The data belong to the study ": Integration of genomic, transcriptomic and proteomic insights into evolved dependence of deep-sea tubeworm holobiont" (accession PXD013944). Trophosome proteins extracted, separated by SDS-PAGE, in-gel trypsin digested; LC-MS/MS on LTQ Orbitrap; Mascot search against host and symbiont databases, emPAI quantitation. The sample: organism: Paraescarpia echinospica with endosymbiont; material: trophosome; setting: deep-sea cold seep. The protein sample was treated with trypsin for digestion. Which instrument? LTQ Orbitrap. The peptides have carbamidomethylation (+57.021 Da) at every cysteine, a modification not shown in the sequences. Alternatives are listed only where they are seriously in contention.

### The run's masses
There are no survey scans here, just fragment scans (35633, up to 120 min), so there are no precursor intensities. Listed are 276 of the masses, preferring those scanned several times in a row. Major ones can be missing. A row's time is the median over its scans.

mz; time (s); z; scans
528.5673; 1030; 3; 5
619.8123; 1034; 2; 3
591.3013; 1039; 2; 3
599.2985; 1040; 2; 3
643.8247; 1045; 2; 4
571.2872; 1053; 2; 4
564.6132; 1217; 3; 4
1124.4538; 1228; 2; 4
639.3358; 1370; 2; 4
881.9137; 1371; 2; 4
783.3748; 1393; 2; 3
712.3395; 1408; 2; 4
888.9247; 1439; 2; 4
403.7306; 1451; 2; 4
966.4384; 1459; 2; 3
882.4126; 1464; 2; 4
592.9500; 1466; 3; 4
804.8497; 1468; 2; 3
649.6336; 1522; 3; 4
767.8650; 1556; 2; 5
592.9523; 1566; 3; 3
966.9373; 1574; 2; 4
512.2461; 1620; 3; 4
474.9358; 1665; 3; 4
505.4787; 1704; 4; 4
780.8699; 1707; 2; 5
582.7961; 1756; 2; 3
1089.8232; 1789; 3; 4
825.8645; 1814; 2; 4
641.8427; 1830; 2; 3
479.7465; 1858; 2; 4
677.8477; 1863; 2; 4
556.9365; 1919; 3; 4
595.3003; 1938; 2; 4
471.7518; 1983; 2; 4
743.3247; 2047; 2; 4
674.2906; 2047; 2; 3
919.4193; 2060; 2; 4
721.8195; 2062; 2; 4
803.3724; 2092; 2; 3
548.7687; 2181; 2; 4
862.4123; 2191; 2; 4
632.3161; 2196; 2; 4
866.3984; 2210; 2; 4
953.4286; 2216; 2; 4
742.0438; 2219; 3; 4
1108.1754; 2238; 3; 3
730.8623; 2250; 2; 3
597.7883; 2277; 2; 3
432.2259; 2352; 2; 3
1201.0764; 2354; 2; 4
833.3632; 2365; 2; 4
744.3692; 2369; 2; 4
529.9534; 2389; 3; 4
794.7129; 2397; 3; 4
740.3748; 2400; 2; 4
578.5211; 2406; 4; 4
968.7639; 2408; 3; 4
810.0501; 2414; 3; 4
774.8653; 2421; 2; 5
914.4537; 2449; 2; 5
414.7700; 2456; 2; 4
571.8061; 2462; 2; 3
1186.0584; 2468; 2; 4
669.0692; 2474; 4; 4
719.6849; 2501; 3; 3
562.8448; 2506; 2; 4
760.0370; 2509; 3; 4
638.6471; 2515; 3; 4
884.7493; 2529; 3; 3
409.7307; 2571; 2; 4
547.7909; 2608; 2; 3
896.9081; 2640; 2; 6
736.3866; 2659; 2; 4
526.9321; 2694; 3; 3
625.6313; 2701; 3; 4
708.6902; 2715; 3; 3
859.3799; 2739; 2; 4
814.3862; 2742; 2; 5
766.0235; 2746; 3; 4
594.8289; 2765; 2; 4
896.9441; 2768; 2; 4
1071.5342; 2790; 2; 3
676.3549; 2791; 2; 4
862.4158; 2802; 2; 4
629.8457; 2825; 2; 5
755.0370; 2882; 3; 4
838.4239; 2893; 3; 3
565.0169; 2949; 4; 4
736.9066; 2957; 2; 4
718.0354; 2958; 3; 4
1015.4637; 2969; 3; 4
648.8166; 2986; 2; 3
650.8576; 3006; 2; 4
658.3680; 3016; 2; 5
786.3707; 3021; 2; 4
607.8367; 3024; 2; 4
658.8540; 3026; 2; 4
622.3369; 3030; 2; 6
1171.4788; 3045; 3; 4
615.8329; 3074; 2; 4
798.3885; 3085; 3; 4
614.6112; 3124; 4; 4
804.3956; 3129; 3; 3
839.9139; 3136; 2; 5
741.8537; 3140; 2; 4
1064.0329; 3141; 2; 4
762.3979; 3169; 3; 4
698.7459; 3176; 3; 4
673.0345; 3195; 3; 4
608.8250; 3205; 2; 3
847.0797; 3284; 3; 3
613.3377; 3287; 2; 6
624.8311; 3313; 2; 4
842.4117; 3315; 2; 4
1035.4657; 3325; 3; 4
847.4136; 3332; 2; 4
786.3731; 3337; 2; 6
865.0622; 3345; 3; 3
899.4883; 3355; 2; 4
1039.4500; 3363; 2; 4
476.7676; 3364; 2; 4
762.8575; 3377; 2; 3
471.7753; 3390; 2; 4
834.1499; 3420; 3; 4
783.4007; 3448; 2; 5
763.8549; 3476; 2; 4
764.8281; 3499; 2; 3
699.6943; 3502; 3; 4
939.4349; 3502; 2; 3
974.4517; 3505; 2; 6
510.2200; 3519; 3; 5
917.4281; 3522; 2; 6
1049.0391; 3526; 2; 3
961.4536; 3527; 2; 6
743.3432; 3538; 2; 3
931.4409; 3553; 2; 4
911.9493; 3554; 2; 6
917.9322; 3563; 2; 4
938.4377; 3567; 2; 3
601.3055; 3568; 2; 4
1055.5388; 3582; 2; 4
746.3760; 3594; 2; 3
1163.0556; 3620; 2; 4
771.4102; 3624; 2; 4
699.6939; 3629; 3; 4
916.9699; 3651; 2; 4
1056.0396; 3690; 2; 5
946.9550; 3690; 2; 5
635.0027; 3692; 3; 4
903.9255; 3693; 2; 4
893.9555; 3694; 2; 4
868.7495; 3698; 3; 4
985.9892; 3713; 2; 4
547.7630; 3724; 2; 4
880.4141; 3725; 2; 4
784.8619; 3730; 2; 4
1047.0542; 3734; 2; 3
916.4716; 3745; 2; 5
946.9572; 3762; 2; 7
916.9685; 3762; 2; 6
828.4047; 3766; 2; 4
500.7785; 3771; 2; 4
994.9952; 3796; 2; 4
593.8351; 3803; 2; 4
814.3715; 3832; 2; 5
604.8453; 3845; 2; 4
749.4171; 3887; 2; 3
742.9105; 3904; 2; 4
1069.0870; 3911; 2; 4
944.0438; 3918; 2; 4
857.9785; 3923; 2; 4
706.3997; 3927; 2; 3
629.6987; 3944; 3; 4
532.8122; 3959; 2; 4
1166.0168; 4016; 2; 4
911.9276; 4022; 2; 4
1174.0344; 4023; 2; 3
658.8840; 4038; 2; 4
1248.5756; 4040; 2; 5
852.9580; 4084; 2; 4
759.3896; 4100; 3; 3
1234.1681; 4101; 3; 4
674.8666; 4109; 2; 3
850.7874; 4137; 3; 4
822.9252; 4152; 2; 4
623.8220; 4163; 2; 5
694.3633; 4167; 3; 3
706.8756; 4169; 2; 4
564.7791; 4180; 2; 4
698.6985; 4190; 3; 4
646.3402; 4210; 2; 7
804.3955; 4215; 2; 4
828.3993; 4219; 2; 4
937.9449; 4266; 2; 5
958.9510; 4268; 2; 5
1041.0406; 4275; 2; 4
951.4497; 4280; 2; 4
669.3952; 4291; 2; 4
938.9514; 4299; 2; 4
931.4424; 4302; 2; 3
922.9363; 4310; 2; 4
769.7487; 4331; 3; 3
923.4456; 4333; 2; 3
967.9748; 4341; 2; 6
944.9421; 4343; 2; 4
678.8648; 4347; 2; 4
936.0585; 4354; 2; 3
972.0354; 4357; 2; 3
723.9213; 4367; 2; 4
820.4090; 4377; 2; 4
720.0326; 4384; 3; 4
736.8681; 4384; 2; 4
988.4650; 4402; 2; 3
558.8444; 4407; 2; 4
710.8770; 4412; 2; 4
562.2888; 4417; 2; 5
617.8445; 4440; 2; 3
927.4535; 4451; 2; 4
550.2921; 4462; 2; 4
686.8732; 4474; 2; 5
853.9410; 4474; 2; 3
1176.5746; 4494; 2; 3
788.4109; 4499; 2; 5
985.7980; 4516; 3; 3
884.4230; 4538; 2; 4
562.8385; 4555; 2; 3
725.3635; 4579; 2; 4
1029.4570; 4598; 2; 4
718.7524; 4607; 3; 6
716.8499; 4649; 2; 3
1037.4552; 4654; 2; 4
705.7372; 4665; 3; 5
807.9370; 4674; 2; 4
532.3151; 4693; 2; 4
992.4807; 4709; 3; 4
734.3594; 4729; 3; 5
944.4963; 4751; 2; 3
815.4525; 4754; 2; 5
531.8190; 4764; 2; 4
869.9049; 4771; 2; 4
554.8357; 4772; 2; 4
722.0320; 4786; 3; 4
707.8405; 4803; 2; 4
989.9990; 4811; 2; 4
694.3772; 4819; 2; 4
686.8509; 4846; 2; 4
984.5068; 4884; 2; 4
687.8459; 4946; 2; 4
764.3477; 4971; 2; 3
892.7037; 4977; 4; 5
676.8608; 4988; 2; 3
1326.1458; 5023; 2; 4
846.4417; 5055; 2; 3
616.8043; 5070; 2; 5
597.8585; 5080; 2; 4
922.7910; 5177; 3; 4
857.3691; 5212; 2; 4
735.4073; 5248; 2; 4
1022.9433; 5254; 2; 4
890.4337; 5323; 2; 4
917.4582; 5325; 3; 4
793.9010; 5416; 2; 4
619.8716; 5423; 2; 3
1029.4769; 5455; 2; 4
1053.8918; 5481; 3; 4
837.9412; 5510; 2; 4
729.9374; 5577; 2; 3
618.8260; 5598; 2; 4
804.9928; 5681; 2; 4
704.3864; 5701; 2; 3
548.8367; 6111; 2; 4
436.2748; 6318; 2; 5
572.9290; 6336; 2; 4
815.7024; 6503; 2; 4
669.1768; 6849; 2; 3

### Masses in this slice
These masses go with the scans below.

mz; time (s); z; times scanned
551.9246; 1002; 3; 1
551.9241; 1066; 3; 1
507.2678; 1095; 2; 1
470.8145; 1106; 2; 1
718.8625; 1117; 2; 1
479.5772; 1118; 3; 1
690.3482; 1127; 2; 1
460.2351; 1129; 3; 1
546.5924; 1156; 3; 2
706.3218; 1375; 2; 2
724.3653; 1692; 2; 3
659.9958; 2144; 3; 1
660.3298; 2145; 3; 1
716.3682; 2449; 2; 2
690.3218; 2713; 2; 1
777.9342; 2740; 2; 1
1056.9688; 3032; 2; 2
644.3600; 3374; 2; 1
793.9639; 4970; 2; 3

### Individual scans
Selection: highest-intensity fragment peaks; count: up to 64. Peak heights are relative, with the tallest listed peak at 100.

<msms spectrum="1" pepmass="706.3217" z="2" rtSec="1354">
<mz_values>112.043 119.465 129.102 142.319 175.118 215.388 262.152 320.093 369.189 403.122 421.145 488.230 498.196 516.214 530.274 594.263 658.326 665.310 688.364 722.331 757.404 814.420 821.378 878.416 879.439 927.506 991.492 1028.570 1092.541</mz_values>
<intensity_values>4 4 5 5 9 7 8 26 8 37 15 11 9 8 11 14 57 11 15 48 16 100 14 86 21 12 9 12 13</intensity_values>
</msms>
Explained peaks: 175.12: y1, 262.15: y2, 320.09: b3, 403.12: b4-H2O, 421.15: b4, 516.21: b5-H2O, 594.26: y5, 658.33: y7-CH4SO, 665.31: y6, 722.33: y7, 814.42: y9-CH4SO, 821.38: y8, 878.42: y9, 927.51: y10-CH4SO, 991.49: y10, 1092.54: y11
Sequences that fit:
1. DGM(ox)TIGVGAGQM(ox)SR, 99%

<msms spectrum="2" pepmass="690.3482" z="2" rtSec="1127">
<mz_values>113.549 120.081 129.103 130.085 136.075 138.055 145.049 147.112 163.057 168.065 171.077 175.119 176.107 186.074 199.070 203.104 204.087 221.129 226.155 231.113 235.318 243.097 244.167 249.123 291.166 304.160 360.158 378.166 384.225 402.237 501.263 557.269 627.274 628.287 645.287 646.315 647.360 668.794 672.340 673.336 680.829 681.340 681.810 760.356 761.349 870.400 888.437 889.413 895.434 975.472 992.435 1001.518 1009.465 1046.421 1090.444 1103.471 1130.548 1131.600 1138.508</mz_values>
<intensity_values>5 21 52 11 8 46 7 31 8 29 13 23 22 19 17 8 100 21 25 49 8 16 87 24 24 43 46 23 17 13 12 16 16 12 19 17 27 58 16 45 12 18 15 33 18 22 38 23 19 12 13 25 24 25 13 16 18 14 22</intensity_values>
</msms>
Explained peaks: 120.08: F immonium, 129.10: y1-H2O, 130.09: y1-NH3, 147.11: y1, 221.13: a2, 226.16: y2-H2O, 231.11: b2-H2O, 244.17: y2, 249.12: b2, 360.16: b3-H2O, 378.17: b3, 384.23: y4-H2O, 402.24: y4, 501.26: y9++, 557.27: y10-NH3++, 628.29: y6-H2O, 646.32: y6, 680.83: parent-H2O++, 681.34: parent-NH3++, 760.36: y7, 888.44: y8, 1001.52: y9, 1130.55: y10
Sequences that fit:
1. FTELKNEDGTPK as its M+1 isotope, 99%

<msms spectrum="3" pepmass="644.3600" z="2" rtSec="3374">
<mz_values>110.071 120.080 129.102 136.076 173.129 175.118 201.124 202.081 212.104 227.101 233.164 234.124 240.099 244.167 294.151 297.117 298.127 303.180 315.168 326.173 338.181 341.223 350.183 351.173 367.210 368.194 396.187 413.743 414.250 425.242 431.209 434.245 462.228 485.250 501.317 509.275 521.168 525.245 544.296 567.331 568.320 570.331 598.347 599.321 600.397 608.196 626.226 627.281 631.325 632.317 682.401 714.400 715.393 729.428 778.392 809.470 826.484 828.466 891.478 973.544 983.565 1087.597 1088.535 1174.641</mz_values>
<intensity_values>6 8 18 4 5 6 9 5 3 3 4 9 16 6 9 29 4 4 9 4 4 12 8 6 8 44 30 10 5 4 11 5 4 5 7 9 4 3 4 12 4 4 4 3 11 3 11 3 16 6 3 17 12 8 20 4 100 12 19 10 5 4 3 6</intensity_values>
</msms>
Explained peaks: 120.08: F immonium, 173.13: a2, 175.12: y1, 201.12: b2, 303.18: y3, 315.17: b3, 326.17: internal PEV, 413.74: y8++, 425.24: internal PEVV, 462.23: b4, 501.32: y5, 544.30: y10++, 729.43: y7, 826.48: y8, 973.54: y9, 1087.60: y10, 1174.64: y11
Sequences that fit:
1. LSNFPEVVVGAR, 99%

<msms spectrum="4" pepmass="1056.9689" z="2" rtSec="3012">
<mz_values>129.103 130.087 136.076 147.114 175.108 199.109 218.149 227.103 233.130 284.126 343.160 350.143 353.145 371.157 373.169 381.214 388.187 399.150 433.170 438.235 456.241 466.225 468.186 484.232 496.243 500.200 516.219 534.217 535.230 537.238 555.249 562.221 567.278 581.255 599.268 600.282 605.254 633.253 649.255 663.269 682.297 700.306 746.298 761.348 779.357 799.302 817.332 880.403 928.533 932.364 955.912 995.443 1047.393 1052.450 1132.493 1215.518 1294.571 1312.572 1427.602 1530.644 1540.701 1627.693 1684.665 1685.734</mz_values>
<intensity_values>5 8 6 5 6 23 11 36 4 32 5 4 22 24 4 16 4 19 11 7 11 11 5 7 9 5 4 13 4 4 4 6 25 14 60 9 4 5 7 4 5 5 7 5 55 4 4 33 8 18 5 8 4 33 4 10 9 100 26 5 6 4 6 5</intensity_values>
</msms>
Explained peaks: 129.10: y1-H2O, 130.09: y1-NH3, 136.08: Y immonium, 147.11: y1, 175.11: a2, 199.11: internal TP, 218.15: y2, 227.10: internal PE, 284.13: internal PEG, 371.16: internal PEGS, 381.21: y3, 399.15: internal PDAD, 433.17: internal DPYG, 496.24: y4, 534.22: internal PYGDT, 555.25: b6-H2O, 567.28: y5, 599.27: y11-H2O++, 633.25: internal PDADYA, 682.30: y6, 761.35: y7-H2O, 779.36: y7, 880.40: y8, 955.91: y18++, 995.44: y9, 1052.45: y10, 1215.52: y11, 1294.57: y12-H2O, 1312.57: y12, 1427.60: y13, 1540.70: y14, 1627.69: y15
Sequences that fit:
1. TTPEGSIDPYGDTPDADYAK, 99%

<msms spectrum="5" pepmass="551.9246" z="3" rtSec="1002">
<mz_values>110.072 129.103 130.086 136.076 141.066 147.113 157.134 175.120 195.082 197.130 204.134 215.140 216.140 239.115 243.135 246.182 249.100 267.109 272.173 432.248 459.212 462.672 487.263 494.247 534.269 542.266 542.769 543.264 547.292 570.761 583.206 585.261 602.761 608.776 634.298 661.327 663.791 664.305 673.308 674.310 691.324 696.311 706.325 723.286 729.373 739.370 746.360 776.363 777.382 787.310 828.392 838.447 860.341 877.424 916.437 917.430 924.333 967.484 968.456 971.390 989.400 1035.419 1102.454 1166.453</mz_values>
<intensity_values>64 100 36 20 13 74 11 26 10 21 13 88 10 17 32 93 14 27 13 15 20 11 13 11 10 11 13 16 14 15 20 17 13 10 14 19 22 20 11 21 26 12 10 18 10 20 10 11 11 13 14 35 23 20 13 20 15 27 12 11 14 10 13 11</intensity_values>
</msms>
Explained peaks: 110.07: H immonium, 129.10: y1-H2O, 130.09: y1-NH3, 147.11: y1, 215.14: a2, 243.14: b2, 246.18: y2, 432.25: y4, 585.26: y11++, 602.76: b11-H2O++, 634.30: y6, 661.33: b6-H2O, 673.31: y7-H2O, 674.31: y7-NH3, 691.32: y7, 706.33: y13++, 828.39: y8
Sequences that fit:
1. ELIEHGM(ox)HGSDADVK, 99%

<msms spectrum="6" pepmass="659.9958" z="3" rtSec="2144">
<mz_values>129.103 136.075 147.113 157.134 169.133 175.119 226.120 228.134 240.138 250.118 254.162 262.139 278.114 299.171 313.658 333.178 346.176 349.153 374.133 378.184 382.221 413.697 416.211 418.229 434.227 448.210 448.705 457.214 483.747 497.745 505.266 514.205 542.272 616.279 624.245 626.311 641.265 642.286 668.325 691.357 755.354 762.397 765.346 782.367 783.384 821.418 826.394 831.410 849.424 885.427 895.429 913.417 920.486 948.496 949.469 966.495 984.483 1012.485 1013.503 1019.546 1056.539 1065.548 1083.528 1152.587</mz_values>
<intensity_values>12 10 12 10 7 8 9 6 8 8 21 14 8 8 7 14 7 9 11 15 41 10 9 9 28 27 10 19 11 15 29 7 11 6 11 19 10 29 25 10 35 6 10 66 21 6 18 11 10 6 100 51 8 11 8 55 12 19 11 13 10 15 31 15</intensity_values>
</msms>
Explained peaks: 129.10: y1-H2O, 136.08: Y immonium, 147.11: y1, 240.14: b4++, 254.16: b2, 262.14: y2, 313.66: b5++, 333.18: y3, 349.15: internal NYA, 378.18: b6++, 382.22: b3, 413.70: b7++, 416.21: y4-H2O, 434.23: y4, 505.27: y5, 626.31: b5, 668.33: y6, 691.36: b6-CH4SO, 755.35: b6, 765.35: y7-NH3, 782.37: y7, 826.39: b7, 1152.59: y11
Sequences that fit:
1. RPQPM(ox)EATVAVNYATADK, 99%

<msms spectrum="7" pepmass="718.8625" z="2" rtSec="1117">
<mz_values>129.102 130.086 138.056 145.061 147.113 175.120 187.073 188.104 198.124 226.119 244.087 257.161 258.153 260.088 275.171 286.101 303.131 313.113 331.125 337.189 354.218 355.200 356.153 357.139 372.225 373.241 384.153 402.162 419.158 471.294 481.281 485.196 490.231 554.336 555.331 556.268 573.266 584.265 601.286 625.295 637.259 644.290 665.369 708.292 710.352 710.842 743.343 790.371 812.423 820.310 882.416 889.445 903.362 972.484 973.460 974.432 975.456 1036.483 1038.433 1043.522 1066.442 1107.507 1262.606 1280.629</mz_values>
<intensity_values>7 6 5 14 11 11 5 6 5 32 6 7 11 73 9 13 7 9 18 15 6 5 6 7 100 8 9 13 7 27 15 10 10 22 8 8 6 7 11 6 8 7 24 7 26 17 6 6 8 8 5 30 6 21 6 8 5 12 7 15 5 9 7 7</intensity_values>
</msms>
Explained peaks: 175.12: y1, 555.33: b5, 625.30: y5, 665.37: b6-H2O, 710.35: parent-NH3++, 812.42: b7, 1262.61: b11, 1280.63: y11
Sequences that fit:
1. RAVVEQEYSAER, 90%

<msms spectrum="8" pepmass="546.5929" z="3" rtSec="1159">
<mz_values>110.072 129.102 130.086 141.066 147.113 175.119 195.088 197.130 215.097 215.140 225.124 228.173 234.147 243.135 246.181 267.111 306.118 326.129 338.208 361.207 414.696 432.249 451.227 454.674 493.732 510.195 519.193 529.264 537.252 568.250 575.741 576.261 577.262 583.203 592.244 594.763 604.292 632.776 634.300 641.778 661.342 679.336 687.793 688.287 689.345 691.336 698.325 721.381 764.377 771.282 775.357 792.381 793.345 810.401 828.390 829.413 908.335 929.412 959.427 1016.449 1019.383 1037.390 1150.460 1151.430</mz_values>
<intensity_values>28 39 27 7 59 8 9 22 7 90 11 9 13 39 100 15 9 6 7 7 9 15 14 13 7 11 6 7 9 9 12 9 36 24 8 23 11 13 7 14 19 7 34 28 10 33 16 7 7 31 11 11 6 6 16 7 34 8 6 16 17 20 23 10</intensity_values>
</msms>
Compared with scan 5, the neutral mass is about 16.00 Da lighter. Recurring here: that scan's b2, y1, y2, y4, y6, y7 and y8. Shifted by that mass, divided by the ion's charge: that scan's y11++ to 577.26, y13++ to 698.33.
Explained peaks: 110.07: H immonium, 129.10: y1-H2O, 130.09: y1-NH3, 147.11: y1, 195.09: internal HG, 215.14: a2, 225.12: b2-H2O, 228.17: y2-H2O, 243.14: b2, 246.18: y2, 267.11: internal EH, 326.13: internal HGM, 338.21: b3-H2O, 361.21: y3, 414.70: y8++, 432.25: y4, 493.73: b9-H2O++, 529.26: y5-H2O, 537.25: b10-H2O++, 568.25: y11-H2O++, 577.26: y11++, 594.76: b11-H2O++, 632.78: y12-H2O++, 634.30: y6, 641.78: y12++, 661.34: b6-H2O, 679.34: b6, 687.79: b13-H2O++, 691.34: y7, 698.33: y13++, 792.38: b7-H2O, 828.39: y8, 929.41: b8-H2O, 959.43: y9, 1016.45: y10
Sequences that fit:
1. ELIEHGMHGSDADVK, 99%

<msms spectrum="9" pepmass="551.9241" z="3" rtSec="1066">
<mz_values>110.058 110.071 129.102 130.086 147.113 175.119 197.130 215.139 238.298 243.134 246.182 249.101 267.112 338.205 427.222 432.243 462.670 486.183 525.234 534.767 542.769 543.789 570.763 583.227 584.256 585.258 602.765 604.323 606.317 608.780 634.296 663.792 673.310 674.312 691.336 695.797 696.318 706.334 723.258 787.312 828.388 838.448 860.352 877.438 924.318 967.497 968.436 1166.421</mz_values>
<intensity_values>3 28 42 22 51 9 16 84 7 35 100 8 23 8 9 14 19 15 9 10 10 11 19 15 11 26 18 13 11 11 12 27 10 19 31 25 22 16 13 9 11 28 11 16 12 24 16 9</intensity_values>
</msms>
The same precursor as scan 5. Shared peaks include scan 5's b2, y1, y2, y4, y6, y7, y8 and y11++.
Explained peaks: 110.07: H immonium, 129.10: y1-H2O, 130.09: y1-NH3, 147.11: y1, 215.14: a2, 243.13: b2, 246.18: y2, 338.21: b3-H2O, 432.24: y4, 585.26: y11++, 602.77: b11-H2O++, 634.30: y6, 673.31: y7-H2O, 674.31: y7-NH3, 691.34: y7, 695.80: b13-H2O++, 828.39: y8
Sequences that fit:
1. ELIEHGM(ox)HGSDADVK, 98%

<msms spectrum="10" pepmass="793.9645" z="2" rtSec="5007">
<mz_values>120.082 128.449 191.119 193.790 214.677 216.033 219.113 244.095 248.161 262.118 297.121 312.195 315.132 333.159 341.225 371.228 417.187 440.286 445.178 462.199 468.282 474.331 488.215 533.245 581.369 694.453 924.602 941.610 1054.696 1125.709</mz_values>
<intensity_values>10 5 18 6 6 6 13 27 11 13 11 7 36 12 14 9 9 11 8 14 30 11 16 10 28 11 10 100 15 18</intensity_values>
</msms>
Explained peaks: 120.08: F immonium, 191.12: a2, 219.11: b2, 244.10: internal NE, 248.16: y2, 262.12: internal FN, 297.12: internal NEA-H2O, 312.20: internal PLT, 315.13: internal NEA, 333.16: b3, 371.23: internal LTGV, 445.18: b4-NH3, 462.20: b4, 468.28: internal PLTGV, 474.33: y4, 533.25: b5, 581.37: internal PLTGVI, 941.61: y9, 1054.70: y10, 1125.71: y11
Sequences that fit:
1. AFNEALPLTGVILTK, 99%

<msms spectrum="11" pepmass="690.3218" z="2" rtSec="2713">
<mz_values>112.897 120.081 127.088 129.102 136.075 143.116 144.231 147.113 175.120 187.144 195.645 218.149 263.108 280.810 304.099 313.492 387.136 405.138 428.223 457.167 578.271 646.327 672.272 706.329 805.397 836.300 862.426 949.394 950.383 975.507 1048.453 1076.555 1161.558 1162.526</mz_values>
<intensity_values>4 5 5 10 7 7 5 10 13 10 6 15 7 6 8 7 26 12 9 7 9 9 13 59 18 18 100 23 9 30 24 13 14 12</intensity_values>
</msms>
Explained peaks: 175.12: y1, 304.10: b3, 387.14: b4-H2O, 405.14: b4, 578.27: y5, 706.33: y7, 805.40: y8, 862.43: y9, 975.51: y10, 1076.56: y11
Sequences that fit:
1. DGMTIGVGAGQMSR, 90%

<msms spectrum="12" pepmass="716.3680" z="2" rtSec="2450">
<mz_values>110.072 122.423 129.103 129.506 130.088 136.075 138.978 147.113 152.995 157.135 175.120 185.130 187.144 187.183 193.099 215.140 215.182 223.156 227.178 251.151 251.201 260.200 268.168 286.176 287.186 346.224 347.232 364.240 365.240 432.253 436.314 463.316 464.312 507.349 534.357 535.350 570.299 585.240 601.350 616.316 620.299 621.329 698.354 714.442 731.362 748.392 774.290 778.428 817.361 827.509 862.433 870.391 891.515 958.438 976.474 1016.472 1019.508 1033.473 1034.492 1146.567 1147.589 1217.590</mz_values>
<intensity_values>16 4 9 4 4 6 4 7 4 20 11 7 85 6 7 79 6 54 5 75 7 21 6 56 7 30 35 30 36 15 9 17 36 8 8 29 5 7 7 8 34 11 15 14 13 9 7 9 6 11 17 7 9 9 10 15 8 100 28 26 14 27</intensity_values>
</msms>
Explained peaks: 129.10: y1-H2O, 130.09: y1-NH3, 147.11: y1, 187.14: a2, 215.14: b2, 260.20: y2, 268.17: b3-H2O, 286.18: b3, 432.25: y4, 620.30: y6, 958.44: y9-H2O, 1033.47: y10, 1146.57: y11, 1217.59: y12
Sequences that fit:
1. TLAIGNNQGMGDIK, 99%

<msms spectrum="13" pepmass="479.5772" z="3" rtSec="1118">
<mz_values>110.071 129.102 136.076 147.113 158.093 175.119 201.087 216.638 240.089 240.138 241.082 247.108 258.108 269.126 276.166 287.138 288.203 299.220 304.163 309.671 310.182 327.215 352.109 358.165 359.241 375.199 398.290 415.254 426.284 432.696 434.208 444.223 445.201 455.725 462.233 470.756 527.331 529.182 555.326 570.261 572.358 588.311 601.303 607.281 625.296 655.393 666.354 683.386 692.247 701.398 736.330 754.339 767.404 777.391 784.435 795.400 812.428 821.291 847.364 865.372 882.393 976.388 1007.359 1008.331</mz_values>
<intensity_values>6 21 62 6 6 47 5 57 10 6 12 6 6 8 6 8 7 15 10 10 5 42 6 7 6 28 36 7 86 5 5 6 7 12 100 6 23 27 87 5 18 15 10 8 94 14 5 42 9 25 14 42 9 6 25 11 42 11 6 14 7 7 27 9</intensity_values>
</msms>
Same neutral mass as scan 7, at another charge and at about the same time. The peaks in common include scan 7's b5, b7, y1 and y5.
Explained peaks: 136.08: Y immonium, 158.09: y1-NH3, 175.12: y1, 201.09: internal AE, 258.11: internal EQ, 287.14: y2-NH3, 299.22: a3, 304.16: y2, 327.22: b3, 375.20: y3, 398.29: a4, 426.28: b4, 432.70: y7-H2O++, 444.22: y4-H2O, 445.20: y4-NH3, 462.23: y4, 527.33: a5, 555.33: b5, 607.28: y5-H2O, 625.30: y5, 655.39: a6, 666.35: b6-NH3, 683.39: b6, 736.33: y6-H2O, 754.34: y6, 784.44: a7, 795.40: b7-NH3, 812.43: b7, 865.37: y7-NH3, 882.39: y7
Sequences that fit:
1. RAVVEQEYSAER, 99%

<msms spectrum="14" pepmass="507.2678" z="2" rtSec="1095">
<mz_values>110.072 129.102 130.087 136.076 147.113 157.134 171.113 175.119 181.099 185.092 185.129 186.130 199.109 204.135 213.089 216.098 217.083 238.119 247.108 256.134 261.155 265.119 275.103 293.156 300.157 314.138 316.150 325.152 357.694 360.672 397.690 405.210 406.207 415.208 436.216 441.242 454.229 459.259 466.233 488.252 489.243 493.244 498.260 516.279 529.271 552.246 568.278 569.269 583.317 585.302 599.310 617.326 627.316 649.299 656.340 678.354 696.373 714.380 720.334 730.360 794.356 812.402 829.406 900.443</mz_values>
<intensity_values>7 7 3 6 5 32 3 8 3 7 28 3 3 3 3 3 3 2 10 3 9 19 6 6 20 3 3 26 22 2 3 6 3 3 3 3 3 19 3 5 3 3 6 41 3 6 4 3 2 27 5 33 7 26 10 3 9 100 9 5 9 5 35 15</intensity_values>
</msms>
Explained peaks: 129.10: y1-H2O, 130.09: y1-NH3, 147.11: y1, 157.13: a2, 171.11: internal PT-CO, 181.10: internal PT-H2O, 185.09: internal DP-CO, 185.13: b2, 199.11: internal PT, 204.14: y2, 213.09: internal DP, 216.10: internal TGG, 261.16: y3, 300.16: b3, 314.14: internal DPT, 357.69: y8++, 406.21: y9-H2O++, 415.21: y9++, 441.24: y5-H2O, 454.23: internal PTGPT, 459.26: y5, 498.26: b5, 516.28: y6, 599.31: y7-H2O, 617.33: y7, 696.37: y8-H2O, 714.38: y8, 829.41: y9, 900.44: y10
Sequences that fit:
1. LADPTGPTGGK, 99%

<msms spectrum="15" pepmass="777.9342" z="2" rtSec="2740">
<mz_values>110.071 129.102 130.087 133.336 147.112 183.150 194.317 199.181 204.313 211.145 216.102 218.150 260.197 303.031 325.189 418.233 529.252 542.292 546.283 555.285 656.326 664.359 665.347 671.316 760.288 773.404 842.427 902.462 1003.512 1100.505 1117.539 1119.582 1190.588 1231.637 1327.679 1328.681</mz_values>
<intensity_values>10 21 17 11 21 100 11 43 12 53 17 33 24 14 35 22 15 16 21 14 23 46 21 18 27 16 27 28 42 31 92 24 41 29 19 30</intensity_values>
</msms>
Explained peaks: 129.10: y1-H2O, 130.09: y1-NH3, 147.11: y1, 183.15: internal IP-CO, 199.18: a2, 211.15: internal IP, 218.15: y2, 325.19: internal PLN, 418.23: y4, 529.25: y5-NH3, 546.28: y5, 664.36: y12++, 773.40: y7, 902.46: y8, 1003.51: y9, 1100.51: y10-NH3, 1117.54: y10, 1327.68: y12, 1328.68: y12 iso1
Sequences that fit:
1. LIPLNTEQVQAEAK as its M+1 isotope, 99%

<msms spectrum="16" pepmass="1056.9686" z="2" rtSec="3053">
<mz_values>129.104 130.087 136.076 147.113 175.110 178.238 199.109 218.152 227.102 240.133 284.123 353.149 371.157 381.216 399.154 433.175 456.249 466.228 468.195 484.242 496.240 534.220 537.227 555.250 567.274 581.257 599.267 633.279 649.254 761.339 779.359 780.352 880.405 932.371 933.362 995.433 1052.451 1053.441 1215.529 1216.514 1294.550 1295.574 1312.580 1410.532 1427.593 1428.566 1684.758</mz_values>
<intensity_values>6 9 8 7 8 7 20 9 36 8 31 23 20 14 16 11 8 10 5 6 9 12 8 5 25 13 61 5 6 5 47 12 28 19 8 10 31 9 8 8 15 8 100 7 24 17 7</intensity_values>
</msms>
The same precursor as scan 4. Shared peaks include that scan's y5, y7, y8, y9, y10, y11, y12 and y13.
Explained peaks: 129.10: y1-H2O, 130.09: y1-NH3, 136.08: Y immonium, 147.11: y1, 175.11: a2, 199.11: internal TP, 218.15: y2, 227.10: internal PE, 284.12: internal PEG, 371.16: internal PEGS, 381.22: y3, 399.15: internal PDAD, 433.18: internal DPYG, 484.24: internal PEGSI, 496.24: y4, 534.22: internal PYGDT, 555.25: b6-H2O, 567.27: y5, 599.27: y11-H2O++, 761.34: y7-H2O, 779.36: y7, 880.41: y8, 995.43: y9, 1052.45: y10, 1215.53: y11, 1294.55: y12-H2O, 1312.58: y12, 1427.59: y13, 1684.76: y16
Sequences that fit:
1. TTPEGSIDPYGDTPDADYAK, 99%

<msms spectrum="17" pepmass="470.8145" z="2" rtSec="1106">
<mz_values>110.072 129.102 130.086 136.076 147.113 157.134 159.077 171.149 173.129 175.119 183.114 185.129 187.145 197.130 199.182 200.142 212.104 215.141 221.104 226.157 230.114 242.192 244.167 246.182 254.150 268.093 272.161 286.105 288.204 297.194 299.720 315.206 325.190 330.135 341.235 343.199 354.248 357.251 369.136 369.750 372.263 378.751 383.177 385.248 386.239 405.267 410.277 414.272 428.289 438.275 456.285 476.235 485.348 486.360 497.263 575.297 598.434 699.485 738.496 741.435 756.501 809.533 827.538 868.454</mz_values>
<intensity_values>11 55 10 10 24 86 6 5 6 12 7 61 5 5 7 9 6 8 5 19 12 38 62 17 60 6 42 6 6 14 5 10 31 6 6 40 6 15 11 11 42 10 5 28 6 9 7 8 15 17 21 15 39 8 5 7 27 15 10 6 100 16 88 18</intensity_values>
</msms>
Explained peaks: 129.10: y1-H2O, 130.09: y1-NH3, 147.11: y1, 157.13: a2, 159.08: internal GT, 185.13: b2, 187.15: internal TI-CO, 197.13: internal TI-H2O, 212.10: internal AGT-H2O, 215.14: internal TI, 226.16: y2-H2O, 230.11: internal AGT, 244.17: y2, 254.15: internal GTI-H2O, 272.16: internal GTI, 299.72: y5++, 315.21: a4, 325.19: b4-H2O, 341.24: y6-H2O++, 343.20: b4, 369.75: y7-H2O++, 372.26: y3, 378.75: y7++, 385.25: internal GTII, 405.27: y8-H2O++, 414.27: y8++, 428.29: a5, 438.28: b5-H2O, 456.29: b5, 485.35: y4, 598.43: y5, 699.49: y6, 738.50: y7-H2O, 756.50: y7, 809.53: y8-H2O, 827.54: y8
Sequences that fit:
1. IAGTIIKPK, 99%

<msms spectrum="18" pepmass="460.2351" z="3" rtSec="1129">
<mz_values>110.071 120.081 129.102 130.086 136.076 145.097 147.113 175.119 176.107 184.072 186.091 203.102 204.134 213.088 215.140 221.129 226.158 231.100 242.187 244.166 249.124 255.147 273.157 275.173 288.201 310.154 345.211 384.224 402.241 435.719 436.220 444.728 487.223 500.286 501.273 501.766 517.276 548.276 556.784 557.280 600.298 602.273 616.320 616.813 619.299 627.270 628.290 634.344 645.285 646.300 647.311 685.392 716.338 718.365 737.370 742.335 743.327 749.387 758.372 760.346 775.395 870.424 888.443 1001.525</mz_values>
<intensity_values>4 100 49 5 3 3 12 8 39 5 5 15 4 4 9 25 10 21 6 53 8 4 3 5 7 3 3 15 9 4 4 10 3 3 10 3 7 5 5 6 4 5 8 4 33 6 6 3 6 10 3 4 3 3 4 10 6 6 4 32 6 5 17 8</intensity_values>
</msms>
Explained peaks: 120.08: F immonium, 129.10: y1-H2O, 130.09: y1-NH3, 147.11: y1, 203.10: internal TE-CO, 213.09: internal TE-H2O, 221.13: a2, 231.10: internal TE, 242.19: internal LK, 244.17: y2, 249.12: b2, 345.21: y3, 384.22: y4-H2O, 402.24: y4, 435.72: y8-H2O++, 436.22: y8-NH3++, 444.73: y8++, 501.27: y9++, 556.78: y10-H2O++, 557.28: y10-NH3++, 616.32: y11++, 628.29: y6-H2O, 646.30: y6, 742.34: y7-H2O, 743.33: y7-NH3, 760.35: y7, 870.42: y8-H2O, 888.44: y8, 1001.53: y9
Sequences that fit:
1. FTELKNEDGTPK, 99%

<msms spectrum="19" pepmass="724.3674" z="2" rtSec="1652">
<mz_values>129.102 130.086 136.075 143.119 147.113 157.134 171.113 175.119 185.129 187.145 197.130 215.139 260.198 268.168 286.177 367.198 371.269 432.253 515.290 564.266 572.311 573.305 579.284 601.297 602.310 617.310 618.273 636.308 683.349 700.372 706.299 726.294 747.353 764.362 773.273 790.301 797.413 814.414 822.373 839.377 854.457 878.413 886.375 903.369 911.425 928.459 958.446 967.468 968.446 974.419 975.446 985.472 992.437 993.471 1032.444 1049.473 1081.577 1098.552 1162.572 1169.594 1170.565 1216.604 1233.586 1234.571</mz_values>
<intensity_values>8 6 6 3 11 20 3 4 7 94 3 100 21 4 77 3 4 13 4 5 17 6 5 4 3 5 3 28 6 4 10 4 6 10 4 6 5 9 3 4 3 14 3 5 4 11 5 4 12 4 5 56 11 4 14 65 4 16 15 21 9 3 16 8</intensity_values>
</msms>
Against scan 12, the neutral mass is about 16.00 Da heavier. Shared peaks include that scan's b2, b3, y1, y2 and y4. Moved by the same mass: that scan's y6 to 636.31, y10 to 1049.47, y11 to 1162.57, y12 to 1233.59.
Explained peaks: 129.10: y1-H2O, 130.09: y1-NH3, 143.12: internal IG-CO, 147.11: y1, 157.13: internal LA-CO, 171.11: internal IG, 185.13: internal LA, 187.15: a2, 197.13: b2-H2O, 215.14: b2, 260.20: y2, 268.17: b3-H2O, 286.18: b3, 432.25: y4, 572.31: y6-CH4SO, 579.28: y5, 617.31: y12++, 636.31: y6, 764.36: y7, 814.41: y8-CH4SO, 878.41: y8, 974.42: y9-H2O, 985.47: y10-CH4SO, 992.44: y9, 1032.44: y10-NH3, 1049.47: y10, 1098.55: y11-CH4SO, 1162.57: y11, 1169.59: y12-CH4SO, 1233.59: y12
Sequences that fit:
1. TLAIGNNQGM(ox)GDIK, 99%

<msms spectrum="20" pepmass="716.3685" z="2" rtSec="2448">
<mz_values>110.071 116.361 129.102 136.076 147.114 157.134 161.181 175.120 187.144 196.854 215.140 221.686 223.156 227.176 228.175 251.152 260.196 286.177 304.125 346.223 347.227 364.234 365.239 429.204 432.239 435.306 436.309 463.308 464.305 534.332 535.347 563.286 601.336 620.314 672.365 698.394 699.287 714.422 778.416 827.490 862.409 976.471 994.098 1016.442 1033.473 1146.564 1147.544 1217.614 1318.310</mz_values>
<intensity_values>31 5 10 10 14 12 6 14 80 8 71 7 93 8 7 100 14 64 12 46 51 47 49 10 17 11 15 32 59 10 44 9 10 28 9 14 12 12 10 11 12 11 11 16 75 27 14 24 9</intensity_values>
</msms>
Same precursor as scan 12 and at about the same time. Recurring here: scan 12's b2, b3, y1, y2, y6, y10, y11 and y12.
Explained peaks: 129.10: y1-H2O, 147.11: y1, 187.14: a2, 215.14: b2, 260.20: y2, 286.18: b3, 432.24: y4, 563.29: y5, 620.31: y6, 862.41: y8, 976.47: y9, 1016.44: y10-NH3, 1033.47: y10, 1146.56: y11, 1217.61: y12
Sequences that fit:
1. TLAIGNNQGMGDIK, 99%

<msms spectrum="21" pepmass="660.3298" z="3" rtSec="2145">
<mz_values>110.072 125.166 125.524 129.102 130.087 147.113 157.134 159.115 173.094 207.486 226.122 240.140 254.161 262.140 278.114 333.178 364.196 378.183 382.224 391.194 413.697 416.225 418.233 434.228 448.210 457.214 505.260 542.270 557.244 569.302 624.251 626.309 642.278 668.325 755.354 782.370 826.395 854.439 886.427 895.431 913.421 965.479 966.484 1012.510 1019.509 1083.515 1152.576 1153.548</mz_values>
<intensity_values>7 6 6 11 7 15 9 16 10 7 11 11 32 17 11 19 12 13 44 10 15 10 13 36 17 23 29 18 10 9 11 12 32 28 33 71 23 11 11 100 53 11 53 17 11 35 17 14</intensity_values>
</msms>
Explained peaks: 129.10: y1-H2O, 130.09: y1-NH3, 147.11: y1, 173.09: internal AT, 240.14: b4++, 254.16: b2, 262.14: y2, 278.11: internal NY, 333.18: y3, 378.18: b6++, 382.22: b3, 413.70: b7++, 434.23: y4, 505.26: y5, 626.31: b5, 668.33: y6, 755.35: b6, 782.37: y7, 826.40: b7, 1152.58: y11
Sequences that fit:
1. RPQPM(ox)EATVAVNYATADK as its M+1 isotope, 99%

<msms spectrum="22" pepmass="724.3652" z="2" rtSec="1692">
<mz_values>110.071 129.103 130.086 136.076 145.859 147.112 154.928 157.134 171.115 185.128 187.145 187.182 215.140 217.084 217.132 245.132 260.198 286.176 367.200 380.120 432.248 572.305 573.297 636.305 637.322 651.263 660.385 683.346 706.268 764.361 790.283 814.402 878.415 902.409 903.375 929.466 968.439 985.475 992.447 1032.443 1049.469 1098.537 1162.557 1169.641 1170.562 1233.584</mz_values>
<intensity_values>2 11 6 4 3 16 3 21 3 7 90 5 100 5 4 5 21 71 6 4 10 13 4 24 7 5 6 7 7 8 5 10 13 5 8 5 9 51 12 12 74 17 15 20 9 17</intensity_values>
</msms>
The same precursor as scan 19. Recurring here: scan 19's y4, y6, y7, y8, y9, y10, y11 and y12.
Explained peaks: 129.10: y1-H2O, 130.09: y1-NH3, 147.11: y1, 157.13: internal LA-CO, 185.13: internal LA, 187.15: a2, 215.14: b2, 260.20: y2, 286.18: b3, 432.25: y4, 572.31: y6-CH4SO, 636.31: y6, 764.36: y7, 814.40: y8-CH4SO, 878.42: y8, 985.48: y10-CH4SO, 992.45: y9, 1032.44: y10-NH3, 1049.47: y10, 1162.56: y11, 1233.58: y12
Sequences that fit:
1. TLAIGNNQGM(ox)GDIK, 99%

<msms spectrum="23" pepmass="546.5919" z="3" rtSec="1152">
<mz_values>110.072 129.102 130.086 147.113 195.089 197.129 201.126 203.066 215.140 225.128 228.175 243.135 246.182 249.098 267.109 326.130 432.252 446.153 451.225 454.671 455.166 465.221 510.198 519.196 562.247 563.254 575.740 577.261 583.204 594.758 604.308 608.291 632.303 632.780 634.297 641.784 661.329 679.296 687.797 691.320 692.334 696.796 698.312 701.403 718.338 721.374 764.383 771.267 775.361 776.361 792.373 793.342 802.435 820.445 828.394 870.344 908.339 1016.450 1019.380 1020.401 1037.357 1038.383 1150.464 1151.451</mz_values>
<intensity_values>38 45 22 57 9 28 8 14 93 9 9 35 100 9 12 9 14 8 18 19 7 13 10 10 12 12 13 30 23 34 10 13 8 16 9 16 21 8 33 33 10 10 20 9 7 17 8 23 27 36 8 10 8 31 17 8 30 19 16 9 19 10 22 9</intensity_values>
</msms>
The same precursor as scan 8 and at about the same time. Shared peaks include that scan's y4, y6, y7, y8, y10, y11++, y12++ and y13++.
Explained peaks: 110.07: H immonium, 129.10: y1-H2O, 130.09: y1-NH3, 147.11: y1, 195.09: internal HG, 203.07: internal SD, 215.14: a2, 243.14: b2, 246.18: y2, 249.10: internal EH-H2O, 267.11: internal EH, 326.13: internal HGM, 432.25: y4, 465.22: b8-H2O++, 577.26: y11++, 594.76: b11-H2O++, 604.31: b5-H2O, 632.78: y12-H2O++, 634.30: y6, 641.78: y12++, 661.33: b6-H2O, 687.80: b13-H2O++, 691.32: y7, 696.80: b13++, 698.31: y13++, 792.37: b7-H2O, 828.39: y8, 1016.45: y10
Sequences that fit:
1. ELIEHGMHGSDADVK, 99%

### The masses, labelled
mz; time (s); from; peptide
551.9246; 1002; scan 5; ELIEHGM(ox)HGSDADVK
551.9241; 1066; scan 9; ELIEHGM(ox)HGSDADVK
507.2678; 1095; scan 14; LADPTGPTGGK
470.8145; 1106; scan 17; IAGTIIKPK
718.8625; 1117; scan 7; RAVVEQEYSAER
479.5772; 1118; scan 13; RAVVEQEYSAER
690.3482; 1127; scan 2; FTELKNEDGTPK as its M+1 isotope
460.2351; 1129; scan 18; FTELKNEDGTPK
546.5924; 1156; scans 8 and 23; ELIEHGMHGSDADVK
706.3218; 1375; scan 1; DGM(ox)TIGVGAGQM(ox)SR
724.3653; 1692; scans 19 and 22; TLAIGNNQGM(ox)GDIK
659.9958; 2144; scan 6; RPQPM(ox)EATVAVNYATADK
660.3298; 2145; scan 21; RPQPM(ox)EATVAVNYATADK as its M+1 isotope
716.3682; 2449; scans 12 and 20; TLAIGNNQGMGDIK
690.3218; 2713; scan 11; DGMTIGVGAGQMSR
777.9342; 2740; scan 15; LIPLNTEQVQAEAK as its M+1 isotope
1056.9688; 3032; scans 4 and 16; TTPEGSIDPYGDTPDADYAK
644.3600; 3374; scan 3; LSNFPEVVVGAR
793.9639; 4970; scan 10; AFNEALPLTGVILTK